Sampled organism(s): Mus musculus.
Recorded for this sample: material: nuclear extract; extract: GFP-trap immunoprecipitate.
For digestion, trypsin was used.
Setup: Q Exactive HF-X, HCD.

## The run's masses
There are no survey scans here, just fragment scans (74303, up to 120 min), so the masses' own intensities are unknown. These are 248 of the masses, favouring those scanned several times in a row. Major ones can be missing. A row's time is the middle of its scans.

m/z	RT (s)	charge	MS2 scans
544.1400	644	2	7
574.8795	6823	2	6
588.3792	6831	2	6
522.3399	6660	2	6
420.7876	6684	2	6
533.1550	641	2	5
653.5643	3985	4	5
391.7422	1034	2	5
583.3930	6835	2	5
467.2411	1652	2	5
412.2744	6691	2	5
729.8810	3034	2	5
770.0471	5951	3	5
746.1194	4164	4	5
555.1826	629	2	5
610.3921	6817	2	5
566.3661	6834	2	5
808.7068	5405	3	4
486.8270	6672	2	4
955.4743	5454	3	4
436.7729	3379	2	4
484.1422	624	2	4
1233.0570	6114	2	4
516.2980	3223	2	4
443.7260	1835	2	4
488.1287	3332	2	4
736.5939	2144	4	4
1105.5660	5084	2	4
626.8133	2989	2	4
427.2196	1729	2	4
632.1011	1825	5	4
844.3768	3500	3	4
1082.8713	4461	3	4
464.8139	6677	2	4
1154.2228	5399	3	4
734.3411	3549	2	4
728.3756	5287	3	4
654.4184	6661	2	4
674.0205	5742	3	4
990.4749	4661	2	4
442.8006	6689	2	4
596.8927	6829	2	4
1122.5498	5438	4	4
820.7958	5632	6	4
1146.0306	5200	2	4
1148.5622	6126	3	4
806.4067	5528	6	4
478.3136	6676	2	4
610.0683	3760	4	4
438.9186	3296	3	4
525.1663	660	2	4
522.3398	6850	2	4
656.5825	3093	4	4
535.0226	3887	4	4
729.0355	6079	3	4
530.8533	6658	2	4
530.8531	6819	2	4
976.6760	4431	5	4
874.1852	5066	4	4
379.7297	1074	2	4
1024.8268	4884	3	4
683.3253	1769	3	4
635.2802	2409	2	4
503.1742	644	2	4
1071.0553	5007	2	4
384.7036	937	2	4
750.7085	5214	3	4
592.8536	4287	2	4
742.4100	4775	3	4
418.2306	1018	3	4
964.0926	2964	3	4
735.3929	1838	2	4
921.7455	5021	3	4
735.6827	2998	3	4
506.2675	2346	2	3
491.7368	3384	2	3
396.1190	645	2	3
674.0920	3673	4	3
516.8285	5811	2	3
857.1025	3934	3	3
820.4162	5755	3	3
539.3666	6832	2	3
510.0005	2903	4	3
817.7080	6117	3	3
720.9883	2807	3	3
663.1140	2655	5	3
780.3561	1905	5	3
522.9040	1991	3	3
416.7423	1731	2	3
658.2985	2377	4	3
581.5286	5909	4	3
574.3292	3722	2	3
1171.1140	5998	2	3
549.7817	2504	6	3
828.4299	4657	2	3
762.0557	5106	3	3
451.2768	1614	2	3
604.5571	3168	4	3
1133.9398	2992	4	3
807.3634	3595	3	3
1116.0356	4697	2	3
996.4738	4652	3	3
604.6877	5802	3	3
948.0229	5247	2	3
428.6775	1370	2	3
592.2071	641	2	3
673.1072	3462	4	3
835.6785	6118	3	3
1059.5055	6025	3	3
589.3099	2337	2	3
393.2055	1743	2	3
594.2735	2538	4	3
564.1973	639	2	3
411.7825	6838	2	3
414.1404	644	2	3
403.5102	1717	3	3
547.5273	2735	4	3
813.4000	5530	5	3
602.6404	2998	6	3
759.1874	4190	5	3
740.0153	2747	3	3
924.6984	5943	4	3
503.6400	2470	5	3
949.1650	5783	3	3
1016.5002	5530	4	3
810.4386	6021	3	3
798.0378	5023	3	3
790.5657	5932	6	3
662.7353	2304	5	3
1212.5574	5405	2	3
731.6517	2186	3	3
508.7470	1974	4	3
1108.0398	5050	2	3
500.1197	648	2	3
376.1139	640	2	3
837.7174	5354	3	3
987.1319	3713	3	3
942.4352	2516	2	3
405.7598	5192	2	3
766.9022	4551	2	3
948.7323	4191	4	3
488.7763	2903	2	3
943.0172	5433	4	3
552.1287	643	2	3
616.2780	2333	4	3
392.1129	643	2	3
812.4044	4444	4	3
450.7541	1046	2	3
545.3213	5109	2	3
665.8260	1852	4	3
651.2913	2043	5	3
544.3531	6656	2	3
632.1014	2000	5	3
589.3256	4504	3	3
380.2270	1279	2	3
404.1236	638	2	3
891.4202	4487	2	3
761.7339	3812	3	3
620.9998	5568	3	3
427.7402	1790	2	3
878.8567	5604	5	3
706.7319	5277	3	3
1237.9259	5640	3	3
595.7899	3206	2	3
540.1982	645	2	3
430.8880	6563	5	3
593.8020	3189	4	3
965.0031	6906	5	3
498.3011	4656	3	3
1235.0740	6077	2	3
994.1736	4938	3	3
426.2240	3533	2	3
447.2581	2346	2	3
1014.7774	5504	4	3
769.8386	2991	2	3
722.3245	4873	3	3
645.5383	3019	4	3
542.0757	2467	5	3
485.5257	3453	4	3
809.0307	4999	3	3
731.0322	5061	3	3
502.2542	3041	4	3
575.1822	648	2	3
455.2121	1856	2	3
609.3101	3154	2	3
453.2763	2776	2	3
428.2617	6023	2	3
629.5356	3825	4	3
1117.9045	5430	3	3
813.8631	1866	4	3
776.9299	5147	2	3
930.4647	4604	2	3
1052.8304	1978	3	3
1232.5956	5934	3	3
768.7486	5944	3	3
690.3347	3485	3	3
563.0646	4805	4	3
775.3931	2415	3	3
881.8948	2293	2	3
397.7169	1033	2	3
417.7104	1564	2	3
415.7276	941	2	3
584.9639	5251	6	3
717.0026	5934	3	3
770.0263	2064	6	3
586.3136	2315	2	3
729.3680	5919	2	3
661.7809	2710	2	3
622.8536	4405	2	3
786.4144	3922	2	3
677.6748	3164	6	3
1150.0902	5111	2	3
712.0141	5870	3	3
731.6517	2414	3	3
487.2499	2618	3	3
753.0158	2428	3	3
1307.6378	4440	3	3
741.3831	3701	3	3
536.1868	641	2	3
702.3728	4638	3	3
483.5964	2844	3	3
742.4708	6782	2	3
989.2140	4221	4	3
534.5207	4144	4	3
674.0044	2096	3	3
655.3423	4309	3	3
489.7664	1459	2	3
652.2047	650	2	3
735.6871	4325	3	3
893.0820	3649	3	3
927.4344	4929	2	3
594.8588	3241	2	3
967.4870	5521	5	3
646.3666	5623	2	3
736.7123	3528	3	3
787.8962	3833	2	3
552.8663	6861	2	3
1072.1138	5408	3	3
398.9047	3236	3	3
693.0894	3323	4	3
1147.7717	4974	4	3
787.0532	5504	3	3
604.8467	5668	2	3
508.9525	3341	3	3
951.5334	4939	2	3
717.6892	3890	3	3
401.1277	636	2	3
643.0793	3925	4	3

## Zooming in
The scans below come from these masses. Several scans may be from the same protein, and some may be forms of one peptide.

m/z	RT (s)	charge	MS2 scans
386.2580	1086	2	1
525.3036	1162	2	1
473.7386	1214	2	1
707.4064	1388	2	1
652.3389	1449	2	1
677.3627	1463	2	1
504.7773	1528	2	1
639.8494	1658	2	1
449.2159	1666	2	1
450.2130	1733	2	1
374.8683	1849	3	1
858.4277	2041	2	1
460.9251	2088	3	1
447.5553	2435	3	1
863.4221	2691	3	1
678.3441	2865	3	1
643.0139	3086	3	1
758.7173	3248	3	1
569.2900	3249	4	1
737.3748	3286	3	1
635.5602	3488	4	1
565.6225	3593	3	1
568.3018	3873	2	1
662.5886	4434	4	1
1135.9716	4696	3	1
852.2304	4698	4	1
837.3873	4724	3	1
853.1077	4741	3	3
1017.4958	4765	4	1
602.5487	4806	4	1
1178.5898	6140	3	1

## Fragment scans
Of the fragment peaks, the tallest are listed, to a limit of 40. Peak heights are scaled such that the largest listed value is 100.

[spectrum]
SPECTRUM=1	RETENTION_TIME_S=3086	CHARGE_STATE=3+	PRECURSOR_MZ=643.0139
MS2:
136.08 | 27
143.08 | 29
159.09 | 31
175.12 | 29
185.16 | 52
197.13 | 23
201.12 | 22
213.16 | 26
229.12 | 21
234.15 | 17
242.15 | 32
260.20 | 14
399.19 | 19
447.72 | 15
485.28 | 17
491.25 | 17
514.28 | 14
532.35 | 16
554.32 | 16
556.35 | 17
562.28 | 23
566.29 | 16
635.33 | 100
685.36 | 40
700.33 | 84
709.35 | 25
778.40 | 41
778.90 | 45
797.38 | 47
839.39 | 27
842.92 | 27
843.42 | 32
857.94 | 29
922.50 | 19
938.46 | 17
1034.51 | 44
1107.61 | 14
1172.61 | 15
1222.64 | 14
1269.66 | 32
Annotated peaks:
- y1, 175.12
- y10, 1172.61
- y11, 1269.66
- y11 2+, 635.33
- y16 2+, 857.94
- b2, 213.16
- a2, 185.16
- imm. W, 159.09
Leading candidate: VLTSGSLPPEKSGEIWAR (prob. 60%)
Another precursor seems to contribute: AAVEWFDGKDFQGSKLK (3+), giving b2 143.08, b3 242.15, y2 260.20, y5 532.35, y8 922.50, y10 1107.61, y11 1222.64

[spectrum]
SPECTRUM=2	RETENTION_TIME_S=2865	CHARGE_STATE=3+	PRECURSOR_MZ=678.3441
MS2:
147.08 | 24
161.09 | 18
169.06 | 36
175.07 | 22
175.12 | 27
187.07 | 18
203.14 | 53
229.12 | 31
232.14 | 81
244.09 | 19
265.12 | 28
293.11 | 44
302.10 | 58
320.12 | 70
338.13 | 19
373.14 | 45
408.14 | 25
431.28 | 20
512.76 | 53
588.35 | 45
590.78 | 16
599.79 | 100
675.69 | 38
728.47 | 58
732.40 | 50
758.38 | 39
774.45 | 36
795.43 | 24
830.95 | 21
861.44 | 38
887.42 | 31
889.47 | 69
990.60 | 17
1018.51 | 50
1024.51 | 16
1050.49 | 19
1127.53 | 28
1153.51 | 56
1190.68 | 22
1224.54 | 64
Annotated peaks:
- y6, 728.47
- y8, 990.60
- y10, 1190.68
- y14 2+, 795.43
- y15 2+, 830.95
- b2, 187.07
- b3, 302.10
- b4, 373.14
- b2-H2O, 169.06
Leading candidate: [+42.0106]-SGDAAAEQAAEYVPEKVKK (prob. 90%)

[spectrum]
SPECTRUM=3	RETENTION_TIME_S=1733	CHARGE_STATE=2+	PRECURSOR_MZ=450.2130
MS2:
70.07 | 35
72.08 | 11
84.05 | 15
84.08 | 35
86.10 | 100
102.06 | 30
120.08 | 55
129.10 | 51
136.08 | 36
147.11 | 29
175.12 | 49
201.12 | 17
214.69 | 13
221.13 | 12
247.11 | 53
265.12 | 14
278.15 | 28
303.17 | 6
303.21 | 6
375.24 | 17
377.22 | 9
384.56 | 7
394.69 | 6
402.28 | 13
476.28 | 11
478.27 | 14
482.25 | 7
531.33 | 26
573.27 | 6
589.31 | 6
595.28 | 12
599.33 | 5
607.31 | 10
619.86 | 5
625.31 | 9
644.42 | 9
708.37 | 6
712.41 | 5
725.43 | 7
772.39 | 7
Annotated peaks:
- y1, 147.11
- y2, 278.15
- y3, 377.22
- y4, 478.27
- y5, 607.31
- y1-H2O, 129.10
- y5-H2O, 589.31
- a1, 102.06
- a2, 265.12
- imm. V, 72.08
- imm. E-H2O, 84.05
- imm. K-NH3, 84.08
- imm. Y, 136.08
Leading candidate: EYETVMK (prob. 99%)

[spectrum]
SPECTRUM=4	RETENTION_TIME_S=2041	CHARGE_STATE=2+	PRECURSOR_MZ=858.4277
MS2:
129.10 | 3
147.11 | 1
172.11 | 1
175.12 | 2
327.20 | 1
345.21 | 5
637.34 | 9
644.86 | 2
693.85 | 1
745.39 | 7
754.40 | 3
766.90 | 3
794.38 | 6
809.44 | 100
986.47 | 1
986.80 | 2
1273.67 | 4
Annotated peaks:
- y1, 147.11
- y3, 345.21
- y11 2+, 693.85
- y1-H2O, 129.10
- y3-H2O, 327.20
- y11-H3PO4 2+, 644.86
- b11-H3PO4, 1273.67
- b11-H3PO4 2+, 637.34
- precursor-H3PO4 2+, 809.44
Leading candidate: LSESQLSFRRS[+79.9663]PTK (prob. 50%)

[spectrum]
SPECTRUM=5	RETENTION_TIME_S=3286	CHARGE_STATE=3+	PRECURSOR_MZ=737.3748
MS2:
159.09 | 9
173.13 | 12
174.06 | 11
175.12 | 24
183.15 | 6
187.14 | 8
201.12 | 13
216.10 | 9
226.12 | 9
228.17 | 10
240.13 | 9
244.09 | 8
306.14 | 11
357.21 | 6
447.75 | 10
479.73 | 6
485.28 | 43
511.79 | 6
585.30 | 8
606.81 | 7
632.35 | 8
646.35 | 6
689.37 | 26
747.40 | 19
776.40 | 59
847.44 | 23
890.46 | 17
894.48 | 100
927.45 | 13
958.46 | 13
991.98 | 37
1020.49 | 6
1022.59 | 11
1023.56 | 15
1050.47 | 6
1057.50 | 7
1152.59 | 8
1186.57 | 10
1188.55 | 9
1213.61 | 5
Annotated peaks:
- y1, 175.12
- y8, 894.48
- y8 2+, 447.75
- y9, 1022.59
- y9 2+, 511.79
- y17 2+, 927.45
- y18 2+, 991.98
- b2, 228.17
- b3, 357.21
- b11, 1188.55
- int(PGA), 226.12
Leading candidate: VKEEDDSANSLKPGALFFSR (prob. 90%)

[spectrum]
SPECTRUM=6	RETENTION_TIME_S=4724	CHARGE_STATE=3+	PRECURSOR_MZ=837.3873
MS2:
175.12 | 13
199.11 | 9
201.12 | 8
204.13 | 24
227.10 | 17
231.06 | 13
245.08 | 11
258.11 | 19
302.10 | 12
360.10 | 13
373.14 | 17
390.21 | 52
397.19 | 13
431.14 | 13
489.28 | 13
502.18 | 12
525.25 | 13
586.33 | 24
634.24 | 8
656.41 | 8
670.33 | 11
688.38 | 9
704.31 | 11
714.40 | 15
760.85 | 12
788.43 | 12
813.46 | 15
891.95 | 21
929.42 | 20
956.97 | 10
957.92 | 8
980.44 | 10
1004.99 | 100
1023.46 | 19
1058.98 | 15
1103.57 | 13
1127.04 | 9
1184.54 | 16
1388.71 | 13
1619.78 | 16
Annotated peaks:
- y2, 204.13
- y3, 390.21
- y4, 489.28
- y7, 788.43
- y13 2+, 688.38
- y16 2+, 891.95
- y18 2+, 1004.99
- y20 2+, 1127.04
- y21 2+, 1184.54
- b3, 258.11
- b4, 373.14
- b5, 502.18
- int(EP-CO), 199.11
- int(EP), 227.10
- int(DD), 231.06
- int(DE), 245.08
- int(ADD), 302.10
- int(DDE), 360.10
- int(ADDE), 431.14
- int(PEYED), 634.24
Leading candidate: AADDEPEYEDGRGFGIGELVWGK (prob. 90%)

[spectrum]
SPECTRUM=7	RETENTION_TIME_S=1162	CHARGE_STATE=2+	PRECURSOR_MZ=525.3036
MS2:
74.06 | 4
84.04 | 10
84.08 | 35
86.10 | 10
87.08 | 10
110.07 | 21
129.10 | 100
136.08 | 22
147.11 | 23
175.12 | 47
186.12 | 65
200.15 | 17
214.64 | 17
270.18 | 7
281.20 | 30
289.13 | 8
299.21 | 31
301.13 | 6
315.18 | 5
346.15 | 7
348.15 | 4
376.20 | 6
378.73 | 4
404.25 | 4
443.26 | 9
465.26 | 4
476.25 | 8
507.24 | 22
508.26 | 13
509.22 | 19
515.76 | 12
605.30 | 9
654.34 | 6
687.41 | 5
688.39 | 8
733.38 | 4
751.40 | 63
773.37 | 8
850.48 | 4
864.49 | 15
Annotated peaks:
- y1, 147.11
- y3, 404.25
- y5, 654.34
- y6, 751.40
- y6 2+, 376.20
- y7, 864.49
- b2, 186.12
- b3, 299.21
- y1-H2O, 129.10
- b3-H2O, 281.20
- b7-H2O 2+, 378.73
- int(PSY), 348.15
- int(PSYK), 476.25
- int(PSYKE), 605.30
- imm. E-H2O, 84.04
- imm. K-NH3, 84.08
- imm. L/I, 86.10
- imm. Y, 136.08
Leading candidate: GKLPSYKEK (prob. 99%)

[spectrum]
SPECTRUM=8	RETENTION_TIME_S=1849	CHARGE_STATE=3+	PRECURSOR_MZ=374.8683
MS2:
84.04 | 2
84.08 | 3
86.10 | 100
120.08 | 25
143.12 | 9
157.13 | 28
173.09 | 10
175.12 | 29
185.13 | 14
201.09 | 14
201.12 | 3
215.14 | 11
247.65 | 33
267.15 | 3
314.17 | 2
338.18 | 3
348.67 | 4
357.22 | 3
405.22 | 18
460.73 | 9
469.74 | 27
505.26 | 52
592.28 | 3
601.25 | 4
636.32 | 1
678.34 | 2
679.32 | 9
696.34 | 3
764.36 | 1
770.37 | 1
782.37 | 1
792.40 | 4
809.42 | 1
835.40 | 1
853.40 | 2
Annotated peaks:
- y1, 175.12
- y3 2+, 247.65
- y5, 696.34
- y5 2+, 348.67
- y6, 809.42
- y6 2+, 405.22
- y7 2+, 469.74
- y8 2+, 505.26
- b2, 185.13
- b3, 314.17
- y4-NH3, 592.28
- y5-NH3, 679.32
- y6-NH3, 792.40
- y7-H2O 2+, 460.73
- a2, 157.13
- int(AE-CO), 173.09
- int(AE), 201.09
- int(LS), 201.12
- imm. E-H2O, 84.04
- imm. L/I, 86.10
Leading candidate: LAELSDYRR (prob. 99%)

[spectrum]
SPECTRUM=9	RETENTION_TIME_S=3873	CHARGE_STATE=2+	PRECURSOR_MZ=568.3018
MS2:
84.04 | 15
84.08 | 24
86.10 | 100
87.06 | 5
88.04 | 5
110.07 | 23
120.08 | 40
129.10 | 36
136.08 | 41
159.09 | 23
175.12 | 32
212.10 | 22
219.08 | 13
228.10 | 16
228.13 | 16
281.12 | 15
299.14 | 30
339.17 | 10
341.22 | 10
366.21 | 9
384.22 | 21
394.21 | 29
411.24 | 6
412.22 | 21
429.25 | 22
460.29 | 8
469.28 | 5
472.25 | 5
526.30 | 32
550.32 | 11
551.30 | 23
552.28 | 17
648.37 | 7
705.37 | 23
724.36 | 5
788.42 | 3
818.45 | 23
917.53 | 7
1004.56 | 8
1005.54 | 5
Annotated peaks:
- y1, 175.12
- y4, 460.29
- y6, 705.37
- y7, 818.45
- y8, 917.53
- y9, 1004.56
- b2, 219.08
- imm. L/I, 86.10
- imm. N, 87.06
Leading candidate: MSVLNMVVSR (prob. 99%)

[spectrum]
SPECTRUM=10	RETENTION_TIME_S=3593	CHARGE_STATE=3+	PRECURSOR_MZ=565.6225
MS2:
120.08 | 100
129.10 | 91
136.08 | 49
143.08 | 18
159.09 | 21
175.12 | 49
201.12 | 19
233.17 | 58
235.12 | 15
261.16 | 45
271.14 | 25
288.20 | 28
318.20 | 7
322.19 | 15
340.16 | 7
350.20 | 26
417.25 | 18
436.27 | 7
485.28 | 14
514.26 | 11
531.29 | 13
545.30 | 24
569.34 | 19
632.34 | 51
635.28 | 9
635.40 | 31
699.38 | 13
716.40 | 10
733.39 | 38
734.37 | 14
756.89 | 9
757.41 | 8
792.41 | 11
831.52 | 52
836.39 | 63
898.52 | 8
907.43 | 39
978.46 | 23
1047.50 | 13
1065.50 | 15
Annotated peaks:
- y1, 175.12
- y2, 288.20
- y4, 545.30
- y5, 632.34
- y6, 733.39
- y7, 836.39
- y8, 907.43
- y9, 978.46
- y10, 1065.50
- b2, 261.16
- b4, 417.25
- b5, 531.29
- y10-H2O, 1047.50
- b5-NH3, 514.26
- b7-H2O, 699.38
- a2, 233.17
- int(AA), 143.08
- int(VGN), 271.14
- imm. F, 120.08
Leading candidate: IFVGNVSAACTSQELR (prob. 99%)

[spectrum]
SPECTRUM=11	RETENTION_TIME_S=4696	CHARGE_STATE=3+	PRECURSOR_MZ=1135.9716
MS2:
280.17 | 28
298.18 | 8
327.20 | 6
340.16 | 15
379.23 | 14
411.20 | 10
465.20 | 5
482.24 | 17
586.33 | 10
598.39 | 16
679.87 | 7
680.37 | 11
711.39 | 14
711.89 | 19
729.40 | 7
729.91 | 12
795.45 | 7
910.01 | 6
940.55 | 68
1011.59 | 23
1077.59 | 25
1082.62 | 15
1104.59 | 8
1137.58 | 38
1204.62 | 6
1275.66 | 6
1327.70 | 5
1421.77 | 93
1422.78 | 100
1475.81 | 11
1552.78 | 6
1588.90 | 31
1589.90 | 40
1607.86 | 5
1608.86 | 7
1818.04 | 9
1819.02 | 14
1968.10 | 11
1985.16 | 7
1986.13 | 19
Annotated peaks:
- y6, 598.39
- y10, 940.55
- y11, 1011.59
- y12, 1082.62
- y15, 1421.77
- y15 2+, 711.39
- b3, 327.20
- b10, 1077.59
- b14, 1475.81
- b15, 1588.90
- b13-H2O 2+, 679.87
- b14-H2O 2+, 729.40
- b19-NH3, 1968.10
- int(PIS-H2O), 280.17
- int(PIS), 298.18
- int(PNQ), 340.16
- int(PNQA), 411.20
- int(PNQAA), 482.24
- b13-H2O 2+ iso1, 680.37
- y15 2+ iso1, 711.89
- b14-H2O 2+ iso1, 729.91
- y15 iso1, 1422.78
- b15 iso1, 1589.90
Leading candidate: VVQSFSTSKLPTTVLPISVPNQAAPSSAPVAIAK (prob. 90%)

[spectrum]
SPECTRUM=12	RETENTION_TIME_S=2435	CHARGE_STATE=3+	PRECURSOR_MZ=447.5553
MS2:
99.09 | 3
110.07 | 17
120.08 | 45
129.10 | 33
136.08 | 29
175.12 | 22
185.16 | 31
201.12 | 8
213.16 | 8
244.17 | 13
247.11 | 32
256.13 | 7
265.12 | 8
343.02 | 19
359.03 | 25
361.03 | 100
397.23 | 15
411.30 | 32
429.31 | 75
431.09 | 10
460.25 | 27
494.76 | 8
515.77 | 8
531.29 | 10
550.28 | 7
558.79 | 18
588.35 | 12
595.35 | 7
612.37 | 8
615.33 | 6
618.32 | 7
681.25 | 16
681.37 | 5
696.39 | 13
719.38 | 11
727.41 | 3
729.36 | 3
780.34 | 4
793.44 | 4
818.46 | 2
Relative to scan 3, this peptide measures about 441.23 Da heavier. Shifted by that mass: scan 3's y1 to 588.35 (y5 here), y2 to 719.38 (y6 here), y3 to 818.46 (y7 here).
Annotated peaks:
- y1, 175.12
- y4, 460.25
- y5, 588.35
- y6, 719.38
- y7, 818.46
- y9-H2O 2+, 515.77
- a2, 265.12
- imm. Y, 136.08
Leading candidate: EYETVMKGLDR (prob. 99%)

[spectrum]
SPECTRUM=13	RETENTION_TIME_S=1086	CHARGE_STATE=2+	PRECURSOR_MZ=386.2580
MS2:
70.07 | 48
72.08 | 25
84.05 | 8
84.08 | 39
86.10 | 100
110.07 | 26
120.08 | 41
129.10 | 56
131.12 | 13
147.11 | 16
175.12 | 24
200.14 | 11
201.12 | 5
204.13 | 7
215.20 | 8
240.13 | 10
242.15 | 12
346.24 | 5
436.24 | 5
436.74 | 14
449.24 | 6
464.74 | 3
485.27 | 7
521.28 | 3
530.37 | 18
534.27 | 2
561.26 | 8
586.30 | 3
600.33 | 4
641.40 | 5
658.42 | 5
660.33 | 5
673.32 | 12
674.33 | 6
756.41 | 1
Annotated peaks:
- y1, 147.11
- y3, 346.24
- y5, 530.37
- y6, 658.42
- b2, 242.15
- y1-H2O, 129.10
- y6-NH3, 641.40
- imm. Q-NH3, 84.05
- imm. K-NH3, 84.08
- imm. L/I, 86.10
Leading candidate: IQAIAKK (prob. 90%)

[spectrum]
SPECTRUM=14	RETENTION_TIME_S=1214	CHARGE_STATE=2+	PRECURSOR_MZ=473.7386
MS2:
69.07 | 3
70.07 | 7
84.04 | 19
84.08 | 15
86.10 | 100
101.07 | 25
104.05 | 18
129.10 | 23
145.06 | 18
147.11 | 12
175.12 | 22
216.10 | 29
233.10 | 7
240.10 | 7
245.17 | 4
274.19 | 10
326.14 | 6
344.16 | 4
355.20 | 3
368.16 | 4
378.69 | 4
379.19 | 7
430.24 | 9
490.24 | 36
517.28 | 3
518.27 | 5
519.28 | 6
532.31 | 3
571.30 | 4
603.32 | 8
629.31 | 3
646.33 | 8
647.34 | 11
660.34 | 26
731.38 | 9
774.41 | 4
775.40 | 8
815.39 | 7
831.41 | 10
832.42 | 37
Annotated peaks:
- y1, 175.12
- y6, 490.24
- y7, 603.32
- y8, 660.34
- y9, 731.38
- b2, 145.06
- b3, 216.10
- b5, 344.16
- b5-H2O, 326.14
- imm. L/I, 86.10
Leading candidate: SGAAGLGGGGSR (prob. 99%)

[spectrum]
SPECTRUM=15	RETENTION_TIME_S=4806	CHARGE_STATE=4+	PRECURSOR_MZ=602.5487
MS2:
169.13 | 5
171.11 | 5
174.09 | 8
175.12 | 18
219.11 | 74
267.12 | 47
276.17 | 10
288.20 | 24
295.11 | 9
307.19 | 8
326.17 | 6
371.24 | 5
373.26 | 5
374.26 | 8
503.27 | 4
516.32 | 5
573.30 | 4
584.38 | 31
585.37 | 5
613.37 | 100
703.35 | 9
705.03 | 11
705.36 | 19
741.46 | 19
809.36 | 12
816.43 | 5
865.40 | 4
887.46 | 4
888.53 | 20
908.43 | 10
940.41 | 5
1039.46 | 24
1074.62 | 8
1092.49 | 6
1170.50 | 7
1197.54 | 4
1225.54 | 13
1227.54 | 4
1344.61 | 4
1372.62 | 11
Annotated peaks:
- y1, 175.12
- y2, 288.20
- y4, 516.32
- y5, 613.37
- y5 2+, 307.19
- y6, 741.46
- y6 2+, 371.24
- y7, 888.53
- y8, 1074.62
- y16 3+, 705.03
- b2, 295.11
- a2, 267.12
- int(FK), 276.17
- int(PVE), 326.17
- y16 3+ iso1, 705.36
Leading candidate: YMFFNREDVMWFKPVELR (prob. 90%)

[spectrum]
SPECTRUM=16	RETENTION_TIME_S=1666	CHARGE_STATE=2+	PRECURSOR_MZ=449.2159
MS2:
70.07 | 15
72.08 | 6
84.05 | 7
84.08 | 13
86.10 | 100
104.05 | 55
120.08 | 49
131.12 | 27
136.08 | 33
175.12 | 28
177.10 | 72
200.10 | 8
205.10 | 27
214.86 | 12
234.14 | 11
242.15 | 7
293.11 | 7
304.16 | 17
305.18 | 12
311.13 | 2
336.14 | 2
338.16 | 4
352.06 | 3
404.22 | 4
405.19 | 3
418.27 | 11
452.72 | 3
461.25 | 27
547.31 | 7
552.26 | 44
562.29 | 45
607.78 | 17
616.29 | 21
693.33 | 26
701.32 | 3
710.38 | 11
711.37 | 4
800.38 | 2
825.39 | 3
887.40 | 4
Annotated peaks:
- y1, 175.12
- y3, 404.22
- y4, 461.25
- y5, 562.29
- y6, 693.33
- b2, 205.10
- b3, 336.14
- y6-H2O 2+, 338.16
- a2, 177.10
- imm. Q-NH3, 84.05
- imm. M, 104.05
- imm. F, 120.08
Leading candidate: GFMTGTQR (prob. 99%)

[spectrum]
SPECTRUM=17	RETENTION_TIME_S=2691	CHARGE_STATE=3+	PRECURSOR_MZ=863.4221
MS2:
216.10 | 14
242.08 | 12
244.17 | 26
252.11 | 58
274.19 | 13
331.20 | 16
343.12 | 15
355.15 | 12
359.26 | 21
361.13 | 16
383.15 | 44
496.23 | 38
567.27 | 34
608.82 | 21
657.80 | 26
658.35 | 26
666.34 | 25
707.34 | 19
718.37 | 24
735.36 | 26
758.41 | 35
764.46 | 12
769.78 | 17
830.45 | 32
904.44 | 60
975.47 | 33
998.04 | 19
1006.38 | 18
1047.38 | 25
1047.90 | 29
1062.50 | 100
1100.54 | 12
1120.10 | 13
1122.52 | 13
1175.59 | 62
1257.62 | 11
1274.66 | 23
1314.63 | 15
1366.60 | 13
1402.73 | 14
Annotated peaks:
- y2, 244.17
- y3, 331.20
- y7, 718.37
- y9, 904.44
- y10, 975.47
- y11, 1062.50
- y12, 1175.59
- y13, 1274.66
- y14, 1402.73
- b3, 252.11
- b4, 383.15
- b5, 496.23
- b6, 567.27
- b7, 666.34
- b12 2+, 657.80
- b13 2+, 707.34
- y13-NH3, 1257.62
- y20-H3PO4 2+, 998.04
- y22-H3PO4 2+, 1120.10
- b8-H3PO4, 735.36
- b12-H3PO4 2+, 608.82
- b13-H3PO4 2+, 658.35
- b15-H3PO4 2+, 758.41
- a4, 355.15
- int(QS), 216.10
Leading candidate: GGHMIAVS[+79.9663]PQKQVISAGEGTTQSPK (prob. 95%)

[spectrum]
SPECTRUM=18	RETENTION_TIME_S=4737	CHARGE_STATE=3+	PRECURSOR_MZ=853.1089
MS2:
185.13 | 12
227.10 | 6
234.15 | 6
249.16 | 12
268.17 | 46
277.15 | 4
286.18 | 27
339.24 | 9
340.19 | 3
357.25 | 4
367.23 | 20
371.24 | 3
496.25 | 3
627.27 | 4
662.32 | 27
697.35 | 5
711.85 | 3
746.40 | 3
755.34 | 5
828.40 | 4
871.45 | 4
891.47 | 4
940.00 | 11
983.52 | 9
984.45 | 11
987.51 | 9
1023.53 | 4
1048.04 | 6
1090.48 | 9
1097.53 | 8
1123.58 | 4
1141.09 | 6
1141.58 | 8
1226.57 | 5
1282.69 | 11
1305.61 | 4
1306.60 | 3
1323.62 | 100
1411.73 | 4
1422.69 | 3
Annotated peaks:
- y3, 371.24
- y8, 871.45
- y11, 1282.69
- y12, 1411.73
- y16 2+, 891.47
- y17 2+, 940.00
- y18 2+, 983.52
- y19 2+, 1048.04
- y20 2+, 1141.09
- b2, 277.15
- y12-H2O 2+, 697.35
- a2, 249.16
Leading candidate: YLWESPSLAVEPWKNSEGIPVR (prob. 90%)

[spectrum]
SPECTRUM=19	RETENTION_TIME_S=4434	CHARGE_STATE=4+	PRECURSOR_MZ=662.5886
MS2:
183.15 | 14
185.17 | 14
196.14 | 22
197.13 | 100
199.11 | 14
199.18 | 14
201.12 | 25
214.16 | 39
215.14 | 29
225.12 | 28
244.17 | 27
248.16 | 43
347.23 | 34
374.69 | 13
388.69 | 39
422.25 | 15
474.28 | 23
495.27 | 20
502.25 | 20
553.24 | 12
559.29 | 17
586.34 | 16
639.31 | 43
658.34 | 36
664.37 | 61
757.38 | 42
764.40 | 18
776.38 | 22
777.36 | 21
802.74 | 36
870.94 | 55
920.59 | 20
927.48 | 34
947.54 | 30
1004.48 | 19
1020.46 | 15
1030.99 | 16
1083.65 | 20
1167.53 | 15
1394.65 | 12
Annotated peaks:
- y2, 248.16
- y3, 347.23
- y8 2+, 495.27
- y12 2+, 757.38
- y14 2+, 870.94
- y15 2+, 927.48
- y19 3+, 764.40
- y20 3+, 802.74
- b2-NH3, 225.12
- b6-H2O, 639.31
- b7-NH3, 777.36
- b7-H2O 2+, 388.69
- b9-NH3, 1004.48
- b9-H2O 2+, 502.25
- b10-NH3 2+, 559.29
- a2, 214.16
- precursor-NH3 4+, 658.34
- int(VT), 201.12
Leading candidate: QIDSVNHINLFFTELREEDVTK (prob. 90%)

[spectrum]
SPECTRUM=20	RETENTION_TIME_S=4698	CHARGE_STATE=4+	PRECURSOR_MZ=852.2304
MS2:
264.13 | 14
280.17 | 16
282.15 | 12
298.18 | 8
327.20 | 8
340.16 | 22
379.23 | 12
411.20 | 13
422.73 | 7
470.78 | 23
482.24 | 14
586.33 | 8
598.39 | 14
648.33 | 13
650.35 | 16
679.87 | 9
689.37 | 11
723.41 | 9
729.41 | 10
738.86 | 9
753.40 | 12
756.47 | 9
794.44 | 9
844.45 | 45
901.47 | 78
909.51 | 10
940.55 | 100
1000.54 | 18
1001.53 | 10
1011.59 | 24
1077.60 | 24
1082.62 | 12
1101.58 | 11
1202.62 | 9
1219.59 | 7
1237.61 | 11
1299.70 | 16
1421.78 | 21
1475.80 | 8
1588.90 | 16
The same neutral mass as scan 11, in a different charge state and at about the same time. Recurring here: scan 11's b3, b10, b15, y6, y10, y11, y12 and y15.
Annotated peaks:
- y6, 598.39
- y8, 756.47
- y10, 940.55
- y10 2+, 470.78
- y11, 1011.59
- y12, 1082.62
- y15, 1421.78
- y19 2+, 909.51
- b3, 327.20
- b6, 648.33
- b10, 1077.60
- b15, 1588.90
- b13-H2O 2+, 679.87
- b14-H2O 2+, 729.41
- int(PIS-H2O), 280.17
- int(PIS), 298.18
- int(PNQ), 340.16
- int(PNQA), 411.20
- int(PNQAA), 482.24
Leading candidate: VVQSFSTSKLPTTVLPISVPNQAAPSSAPVAIAK (prob. 90%)

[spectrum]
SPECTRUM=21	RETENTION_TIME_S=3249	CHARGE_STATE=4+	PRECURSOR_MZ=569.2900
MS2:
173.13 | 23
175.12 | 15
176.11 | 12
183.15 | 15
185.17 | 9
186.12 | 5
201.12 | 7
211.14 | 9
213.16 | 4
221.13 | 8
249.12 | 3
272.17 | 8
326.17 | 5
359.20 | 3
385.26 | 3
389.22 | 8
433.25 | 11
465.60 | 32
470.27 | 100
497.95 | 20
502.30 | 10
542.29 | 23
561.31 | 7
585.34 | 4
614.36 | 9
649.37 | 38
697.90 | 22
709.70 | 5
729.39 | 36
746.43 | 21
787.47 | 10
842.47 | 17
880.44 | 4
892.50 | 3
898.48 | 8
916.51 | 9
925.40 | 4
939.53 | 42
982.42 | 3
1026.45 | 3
Annotated peaks:
- y1, 175.12
- y3, 389.22
- y4, 502.30
- y7, 787.47
- y8, 916.51
- y18 3+, 709.70
- b2, 249.12
- a2, 221.13
Leading candidate: FTAFREEYEGKETALLVDR (prob. 90%)

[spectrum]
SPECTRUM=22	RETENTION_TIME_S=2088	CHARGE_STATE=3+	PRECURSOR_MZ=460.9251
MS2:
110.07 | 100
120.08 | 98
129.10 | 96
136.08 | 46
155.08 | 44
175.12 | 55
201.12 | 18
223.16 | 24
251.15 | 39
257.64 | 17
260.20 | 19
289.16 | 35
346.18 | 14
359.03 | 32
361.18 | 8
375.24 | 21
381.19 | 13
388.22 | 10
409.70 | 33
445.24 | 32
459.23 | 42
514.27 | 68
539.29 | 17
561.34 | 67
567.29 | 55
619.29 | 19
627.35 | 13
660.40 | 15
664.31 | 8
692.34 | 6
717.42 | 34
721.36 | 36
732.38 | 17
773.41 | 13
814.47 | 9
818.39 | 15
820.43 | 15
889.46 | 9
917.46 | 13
Annotated peaks:
- y1, 175.12
- y3, 375.24
- y5, 561.34
- y7, 717.42
- y8, 814.47
- b2, 251.15
- b6, 567.29
- b8, 721.36
- b8 2+, 361.18
- b9, 820.43
- y4-NH3, 445.24
- a2, 223.16
- a6, 539.29
- int(PG), 155.08
- int(LS), 201.12
- imm. H, 110.07
Leading candidate: HLSTGAPGVVSVTR (prob. 99%)
Another precursor seems to contribute: SHREPGPGVPEGPSGVHIPAGGGR (5+), giving y3 289.16, y4 346.18, y6 514.27, y7 627.35, b6 664.31, b8 818.39, b9 917.46

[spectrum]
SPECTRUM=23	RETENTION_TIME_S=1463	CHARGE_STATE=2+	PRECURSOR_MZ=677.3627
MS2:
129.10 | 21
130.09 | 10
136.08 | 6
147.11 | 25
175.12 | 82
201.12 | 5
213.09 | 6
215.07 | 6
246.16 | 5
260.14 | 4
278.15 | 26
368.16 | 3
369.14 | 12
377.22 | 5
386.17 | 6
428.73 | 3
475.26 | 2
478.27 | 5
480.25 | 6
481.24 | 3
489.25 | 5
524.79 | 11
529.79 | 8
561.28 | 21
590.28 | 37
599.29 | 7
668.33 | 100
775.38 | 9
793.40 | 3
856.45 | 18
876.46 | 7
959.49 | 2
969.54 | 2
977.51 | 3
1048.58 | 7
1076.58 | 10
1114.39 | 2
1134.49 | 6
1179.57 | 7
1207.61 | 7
Compared with scan 3, the neutral mass is about 454.30 Da heavier. The peaks in common include scan 3's y1, y2, y3 and y4.
Annotated peaks:
- y1, 147.11
- y2, 278.15
- y3, 377.22
- y4, 478.27
- b7, 876.46
- b8, 977.51
- b8 2+, 489.25
- b9, 1076.58
- b10, 1207.61
- y1-H2O, 129.10
- y1-NH3, 130.09
- y2-H2O, 260.14
- y5-NH3, 590.28
- b8-H2O, 959.49
- b8-H2O 2+, 480.25
- b9-H2O 2+, 529.79
- a9, 1048.58
- imm. Y, 136.08
Leading candidate: RVAKEYETVMK (prob. 90%)

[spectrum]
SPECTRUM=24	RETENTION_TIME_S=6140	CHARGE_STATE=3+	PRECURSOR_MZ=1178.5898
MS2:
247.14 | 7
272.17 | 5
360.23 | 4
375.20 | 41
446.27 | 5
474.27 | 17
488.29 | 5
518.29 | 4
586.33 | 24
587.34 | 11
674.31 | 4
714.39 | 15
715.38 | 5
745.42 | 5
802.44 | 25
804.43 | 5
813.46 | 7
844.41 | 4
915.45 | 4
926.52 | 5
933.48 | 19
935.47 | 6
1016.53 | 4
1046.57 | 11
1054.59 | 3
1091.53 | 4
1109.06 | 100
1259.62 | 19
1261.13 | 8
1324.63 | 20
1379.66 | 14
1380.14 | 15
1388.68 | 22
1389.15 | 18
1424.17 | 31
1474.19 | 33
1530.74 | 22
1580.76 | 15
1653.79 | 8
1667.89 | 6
Annotated peaks:
- y2, 272.17
- y19 2+, 1109.06
- y21 2+, 1259.62
- y25 2+, 1474.19
- y26 2+, 1530.74
- y28 2+, 1653.79
- b3, 375.20
- b4, 474.27
- b5, 587.34
- b9, 1016.53
- y23-NH3 2+, 1379.66
- a4, 446.27
- int(FV), 247.14
- int(FVI), 360.23
- int(QFVI), 488.29
Leading candidate: VQFVITAQEWDPNFEEALMENPSLAFVRPR (prob. 60%)

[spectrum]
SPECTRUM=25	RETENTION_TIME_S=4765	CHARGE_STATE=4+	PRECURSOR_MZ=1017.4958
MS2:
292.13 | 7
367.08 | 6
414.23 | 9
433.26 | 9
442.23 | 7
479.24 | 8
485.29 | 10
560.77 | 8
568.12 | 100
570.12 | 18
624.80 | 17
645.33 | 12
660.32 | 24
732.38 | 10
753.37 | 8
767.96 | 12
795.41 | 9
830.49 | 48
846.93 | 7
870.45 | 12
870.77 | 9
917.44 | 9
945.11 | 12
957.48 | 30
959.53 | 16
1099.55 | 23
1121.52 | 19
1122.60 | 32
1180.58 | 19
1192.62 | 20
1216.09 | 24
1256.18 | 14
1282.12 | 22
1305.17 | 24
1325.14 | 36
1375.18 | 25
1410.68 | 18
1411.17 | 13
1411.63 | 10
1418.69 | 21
Annotated peaks:
- y8, 830.49
- y9, 959.53
- y10, 1122.60
- y20 2+, 1180.58
- y21 2+, 1216.09
- y23 2+, 1325.14
- b3, 433.26
- b5, 645.33
- b6, 732.38
- b8, 957.48
- b8 2+, 479.24
- b9 2+, 560.77
- b10 2+, 624.80
- b11 2+, 660.32
- b12, 1418.69
- b13 2+, 753.37
- int(QY), 292.13
Leading candidate: LYRPDSPQYQAVSMAYGEHLMQEHLYEPAGLVFAR (prob. 90%)

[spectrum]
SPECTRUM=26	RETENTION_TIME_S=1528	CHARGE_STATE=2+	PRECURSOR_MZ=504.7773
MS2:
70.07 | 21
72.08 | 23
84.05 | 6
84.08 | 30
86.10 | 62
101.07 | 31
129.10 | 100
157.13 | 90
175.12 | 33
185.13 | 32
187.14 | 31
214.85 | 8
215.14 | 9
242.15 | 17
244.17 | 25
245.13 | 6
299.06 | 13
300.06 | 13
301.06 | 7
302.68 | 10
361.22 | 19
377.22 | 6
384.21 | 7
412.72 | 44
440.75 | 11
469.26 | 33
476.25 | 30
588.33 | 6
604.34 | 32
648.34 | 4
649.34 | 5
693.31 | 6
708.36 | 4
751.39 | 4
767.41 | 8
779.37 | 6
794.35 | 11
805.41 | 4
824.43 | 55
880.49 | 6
Annotated peaks:
- y1, 175.12
- y3, 361.22
- y4, 476.25
- y5, 604.34
- y5 2+, 302.68
- y6, 767.41
- y6 2+, 384.21
- y7, 824.43
- y7 2+, 412.72
- y8 2+, 469.26
- b2, 185.13
- b3, 242.15
- b6, 648.34
- a2, 157.13
- imm. V, 72.08
- imm. K-NH3, 84.08
- imm. L/I, 86.10
Leading candidate: ALGYKDVSR (prob. 99%)

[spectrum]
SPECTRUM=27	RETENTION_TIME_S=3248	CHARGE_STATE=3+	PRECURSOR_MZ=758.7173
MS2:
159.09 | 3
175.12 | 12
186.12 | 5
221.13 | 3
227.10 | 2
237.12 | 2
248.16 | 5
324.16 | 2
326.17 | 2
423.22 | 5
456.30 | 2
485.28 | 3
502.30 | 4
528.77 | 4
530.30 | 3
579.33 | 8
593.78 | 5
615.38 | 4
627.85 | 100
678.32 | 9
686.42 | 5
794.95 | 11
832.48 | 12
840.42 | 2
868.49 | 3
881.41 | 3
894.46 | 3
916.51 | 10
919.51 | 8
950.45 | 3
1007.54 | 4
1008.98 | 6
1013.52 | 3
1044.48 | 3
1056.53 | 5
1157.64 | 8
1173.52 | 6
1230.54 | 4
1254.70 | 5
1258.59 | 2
The same neutral mass as scan 21, at another charge and at about the same time. The peaks in common include that scan's y1, y4 and y8.
Annotated peaks:
- y1, 175.12
- y4, 502.30
- y5, 615.38
- y6, 686.42
- y8, 916.51
- y17 2+, 1013.52
- b7, 881.41
- b8, 1044.48
- b9, 1173.52
- b10, 1230.54
- a2, 221.13
Leading candidate: FTAFREEYEGKETALLVDR (prob. 99%)

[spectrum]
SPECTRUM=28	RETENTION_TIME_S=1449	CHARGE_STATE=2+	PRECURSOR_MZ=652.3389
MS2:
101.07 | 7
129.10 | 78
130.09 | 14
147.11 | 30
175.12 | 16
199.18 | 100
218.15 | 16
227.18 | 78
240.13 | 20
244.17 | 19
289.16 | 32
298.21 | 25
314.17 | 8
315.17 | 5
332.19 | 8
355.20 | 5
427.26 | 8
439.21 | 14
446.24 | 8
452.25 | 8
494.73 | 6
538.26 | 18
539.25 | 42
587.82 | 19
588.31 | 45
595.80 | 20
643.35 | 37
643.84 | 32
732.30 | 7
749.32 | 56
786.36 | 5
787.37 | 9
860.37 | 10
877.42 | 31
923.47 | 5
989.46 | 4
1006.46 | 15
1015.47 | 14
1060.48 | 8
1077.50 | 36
Annotated peaks:
- y1, 147.11
- y2, 218.15
- y3, 332.19
- y4, 446.24
- y7, 749.32
- y8, 877.42
- y8 2+, 439.21
- y9, 1006.46
- y10, 1077.50
- y10 2+, 539.25
- y11 2+, 595.80
- b2, 227.18
- b3, 298.21
- b4, 427.26
- y1-H2O, 129.10
- y1-NH3, 130.09
- y3-NH3, 315.17
- y7-NH3, 732.30
- y9-H2O 2+, 494.73
- y10-NH3, 1060.48
- b7-H2O 2+, 355.20
- a2, 199.18
- int(LAE), 314.17
Leading candidate: LLAEKGDMNNAK (prob. 99%)

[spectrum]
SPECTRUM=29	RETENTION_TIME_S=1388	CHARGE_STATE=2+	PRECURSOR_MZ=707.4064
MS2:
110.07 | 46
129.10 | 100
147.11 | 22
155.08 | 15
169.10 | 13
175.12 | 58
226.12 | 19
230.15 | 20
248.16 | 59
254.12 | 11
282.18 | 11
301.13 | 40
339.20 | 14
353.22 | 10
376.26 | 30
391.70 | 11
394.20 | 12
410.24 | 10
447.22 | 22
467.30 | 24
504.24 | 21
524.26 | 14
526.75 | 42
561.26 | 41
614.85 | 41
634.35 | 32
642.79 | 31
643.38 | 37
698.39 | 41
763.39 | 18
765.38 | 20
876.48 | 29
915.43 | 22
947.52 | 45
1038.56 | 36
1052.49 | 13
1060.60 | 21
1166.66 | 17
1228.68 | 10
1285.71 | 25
Annotated peaks:
- y1, 147.11
- y2, 248.16
- y3, 376.26
- y7, 763.39
- y8, 876.48
- y9, 947.52
- y10, 1060.60
- y12 2+, 614.85
- y13, 1285.71
- b5, 467.30
- b11, 1038.56
- b12, 1166.66
- b13 2+, 634.35
- y1-H2O, 129.10
- y2-H2O, 230.15
- b2-NH3, 169.10
- int(GP), 155.08
- int(GPA), 226.12
- int(PAL), 282.18
- int(GPAL), 339.20
- int(PALA), 353.22
Leading candidate: KGPALAIQSGDKTK (prob. 99%)

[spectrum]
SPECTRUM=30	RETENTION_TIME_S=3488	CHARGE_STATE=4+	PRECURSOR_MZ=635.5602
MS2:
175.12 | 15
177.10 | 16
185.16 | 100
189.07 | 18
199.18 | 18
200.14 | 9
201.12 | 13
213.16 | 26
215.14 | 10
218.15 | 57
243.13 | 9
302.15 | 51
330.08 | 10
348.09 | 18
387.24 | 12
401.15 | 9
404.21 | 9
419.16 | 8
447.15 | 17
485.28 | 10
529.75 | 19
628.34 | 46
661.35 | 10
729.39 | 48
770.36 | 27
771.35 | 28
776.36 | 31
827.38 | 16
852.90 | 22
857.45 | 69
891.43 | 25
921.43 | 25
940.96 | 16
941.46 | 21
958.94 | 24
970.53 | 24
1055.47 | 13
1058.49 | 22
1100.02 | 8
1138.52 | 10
Annotated peaks:
- y2, 218.15
- y4, 404.21
- y6, 661.35
- y8, 921.43
- y9, 1058.49
- y9 2+, 529.75
- y14 2+, 827.38
- y15 2+, 891.43
- y16 2+, 940.96
- y20 3+, 776.36
- b2, 213.16
- y2-H2O, 200.14
- y2-NH3, 201.12
- a2, 185.16
- int(ECD-H2O), 330.08
- int(ECD), 348.09
- int(ECDV), 447.15
- y16 2+ iso1, 941.46
Leading candidate: VIECDVVKDYAFVHMEKEADAK (prob. 90%)
Another precursor seems to contribute: MGLIQTPDQLR (2+), giving y1 175.12, b2 189.07, b3 302.15, y5 628.34, y6 729.39, y7 857.45, y8 970.53

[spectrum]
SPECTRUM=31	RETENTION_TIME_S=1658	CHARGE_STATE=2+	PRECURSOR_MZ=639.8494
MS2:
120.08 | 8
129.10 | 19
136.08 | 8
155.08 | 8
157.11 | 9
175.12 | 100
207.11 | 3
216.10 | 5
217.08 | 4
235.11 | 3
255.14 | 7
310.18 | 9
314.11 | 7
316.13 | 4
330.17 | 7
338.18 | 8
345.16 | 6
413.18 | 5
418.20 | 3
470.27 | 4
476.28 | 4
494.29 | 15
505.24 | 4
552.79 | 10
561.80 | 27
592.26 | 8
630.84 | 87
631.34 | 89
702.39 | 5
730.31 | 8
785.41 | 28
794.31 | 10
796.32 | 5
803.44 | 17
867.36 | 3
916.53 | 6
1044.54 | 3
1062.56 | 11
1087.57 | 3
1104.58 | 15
Annotated peaks:
- y1, 175.12
- y3, 494.29
- y9 2+, 561.80
- b4, 470.27
- b7, 785.41
- b9, 1104.58
- b9 2+, 552.79
- y1-H2O, 157.11
- precursor-H2O 2+, 630.84
- precursor-NH3 2+, 631.34
- int(ELS), 330.17
- imm. Y, 136.08
Leading candidate: RLAELSDYRR (prob. 90%)

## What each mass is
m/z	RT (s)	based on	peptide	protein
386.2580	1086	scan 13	IQAIAKK	Bdh1
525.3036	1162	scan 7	GKLPSYKEK	Cstf3
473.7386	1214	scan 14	SGAAGLGGGGSR	Osbpl10
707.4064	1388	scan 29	KGPALAIQSGDKTK	Rbm14
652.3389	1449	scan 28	LLAEKGDMNNAK	Cstf3
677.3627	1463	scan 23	RVAKEYETVMK	Cstf3
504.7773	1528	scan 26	ALGYKDVSR	Cstf3
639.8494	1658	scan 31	RLAELSDYRR	Rbm14
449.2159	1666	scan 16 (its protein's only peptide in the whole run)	GFMTGTQR	Arid1b (rests on one peptide)
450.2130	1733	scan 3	EYETVMK	Cstf3
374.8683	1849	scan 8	LAELSDYRR	Rbm14
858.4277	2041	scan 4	LSESQLSFRRS[+79.9663]PTK (uncertain)	Rbm14, if the peptide is right
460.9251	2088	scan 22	HLSTGAPGVVSVTR	Osbpl10
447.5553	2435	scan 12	EYETVMKGLDR	Cstf3
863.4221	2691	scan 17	GGHMIAVS[+79.9663]PQKQVISAGEGTTQSPK	Yeats2
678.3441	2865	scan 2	[+42.0106]-SGDAAAEQAAEYVPEKVKK	Cstf3
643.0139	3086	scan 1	VLTSGSLPPEKSGEIWAR (uncertain)	Cstf3, if the peptide is right
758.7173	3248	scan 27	FTAFREEYEGKETALLVDR	Cstf3
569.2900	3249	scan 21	FTAFREEYEGKETALLVDR	Cstf3
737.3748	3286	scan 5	VKEEDDSANSLKPGALFFSR	Xrcc1
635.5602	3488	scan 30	VIECDVVKDYAFVHMEKEADAK	Rbm14
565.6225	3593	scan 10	IFVGNVSAACTSQELR	Rbm14
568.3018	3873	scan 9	MSVLNMVVSR	Tsr1
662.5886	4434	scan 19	QIDSVNHINLFFTELREEDVTK	Elp1
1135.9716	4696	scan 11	VVQSFSTSKLPTTVLPISVPNQAAPSSAPVAIAK	Yeats2
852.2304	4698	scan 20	VVQSFSTSKLPTTVLPISVPNQAAPSSAPVAIAK	Yeats2
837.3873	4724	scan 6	AADDEPEYEDGRGFGIGELVWGK	Dnmt3a
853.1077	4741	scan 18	YLWESPSLAVEPWKNSEGIPVR	Elp1
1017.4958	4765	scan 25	LYRPDSPQYQAVSMAYGEHLMQEHLYEPAGLVFAR	Elp1
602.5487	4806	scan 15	YMFFNREDVMWFKPVELR	Tsr1
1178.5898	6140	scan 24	VQFVITAQEWDPNFEEALMENPSLAFVRPR (uncertain)	Xrcc1, if the peptide is right

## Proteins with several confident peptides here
- Scans 2, 3, 7, 12, 21, 23, 26, 27 and 28: 8 peptides of Cleavage stimulation factor subunit 3 (Cstf3, Q99LI7). These scans cover residues 2-20, 113-121, 218-232, 307-318, 509-527 and 543-551 of its 717 residues. Scan 1 may belong here too.
- Scans 8, 10, 29, 30 and 31: 5 peptides of RNA-binding protein 14 (Rbm14, Q8C2Q3). These scans cover residues 81-96, 105-126, 153-166 and 607-616 of its 669 residues. Scan 4 may belong here too.
- Scans 9 and 15: 2 peptides of Pre-rRNA-processing protein TSR1 homolog (Tsr1, Q5SWD9). These scans cover residues 590-599 and 714-731 of its 803 residues.
- Scans 11, 17 and 20: 2 peptides of YEATS domain-containing protein 2 (Yeats2, Q3TUF7). These scans cover residues 618-642 and 1060-1093 of its 1407 residues.
- Scans 14 and 22: 2 peptides of Oxysterol-binding protein-related protein 10 (Osbpl10, S4R1M9). These scans cover residues 46-57 and 209-222 of its 766 residues.
- Scans 18, 19 and 25: 3 peptides of Elongator complex protein 1 (Elp1, Q7TT37). These scans cover residues 582-603, 774-795 and 978-1012 of its 1333 residues.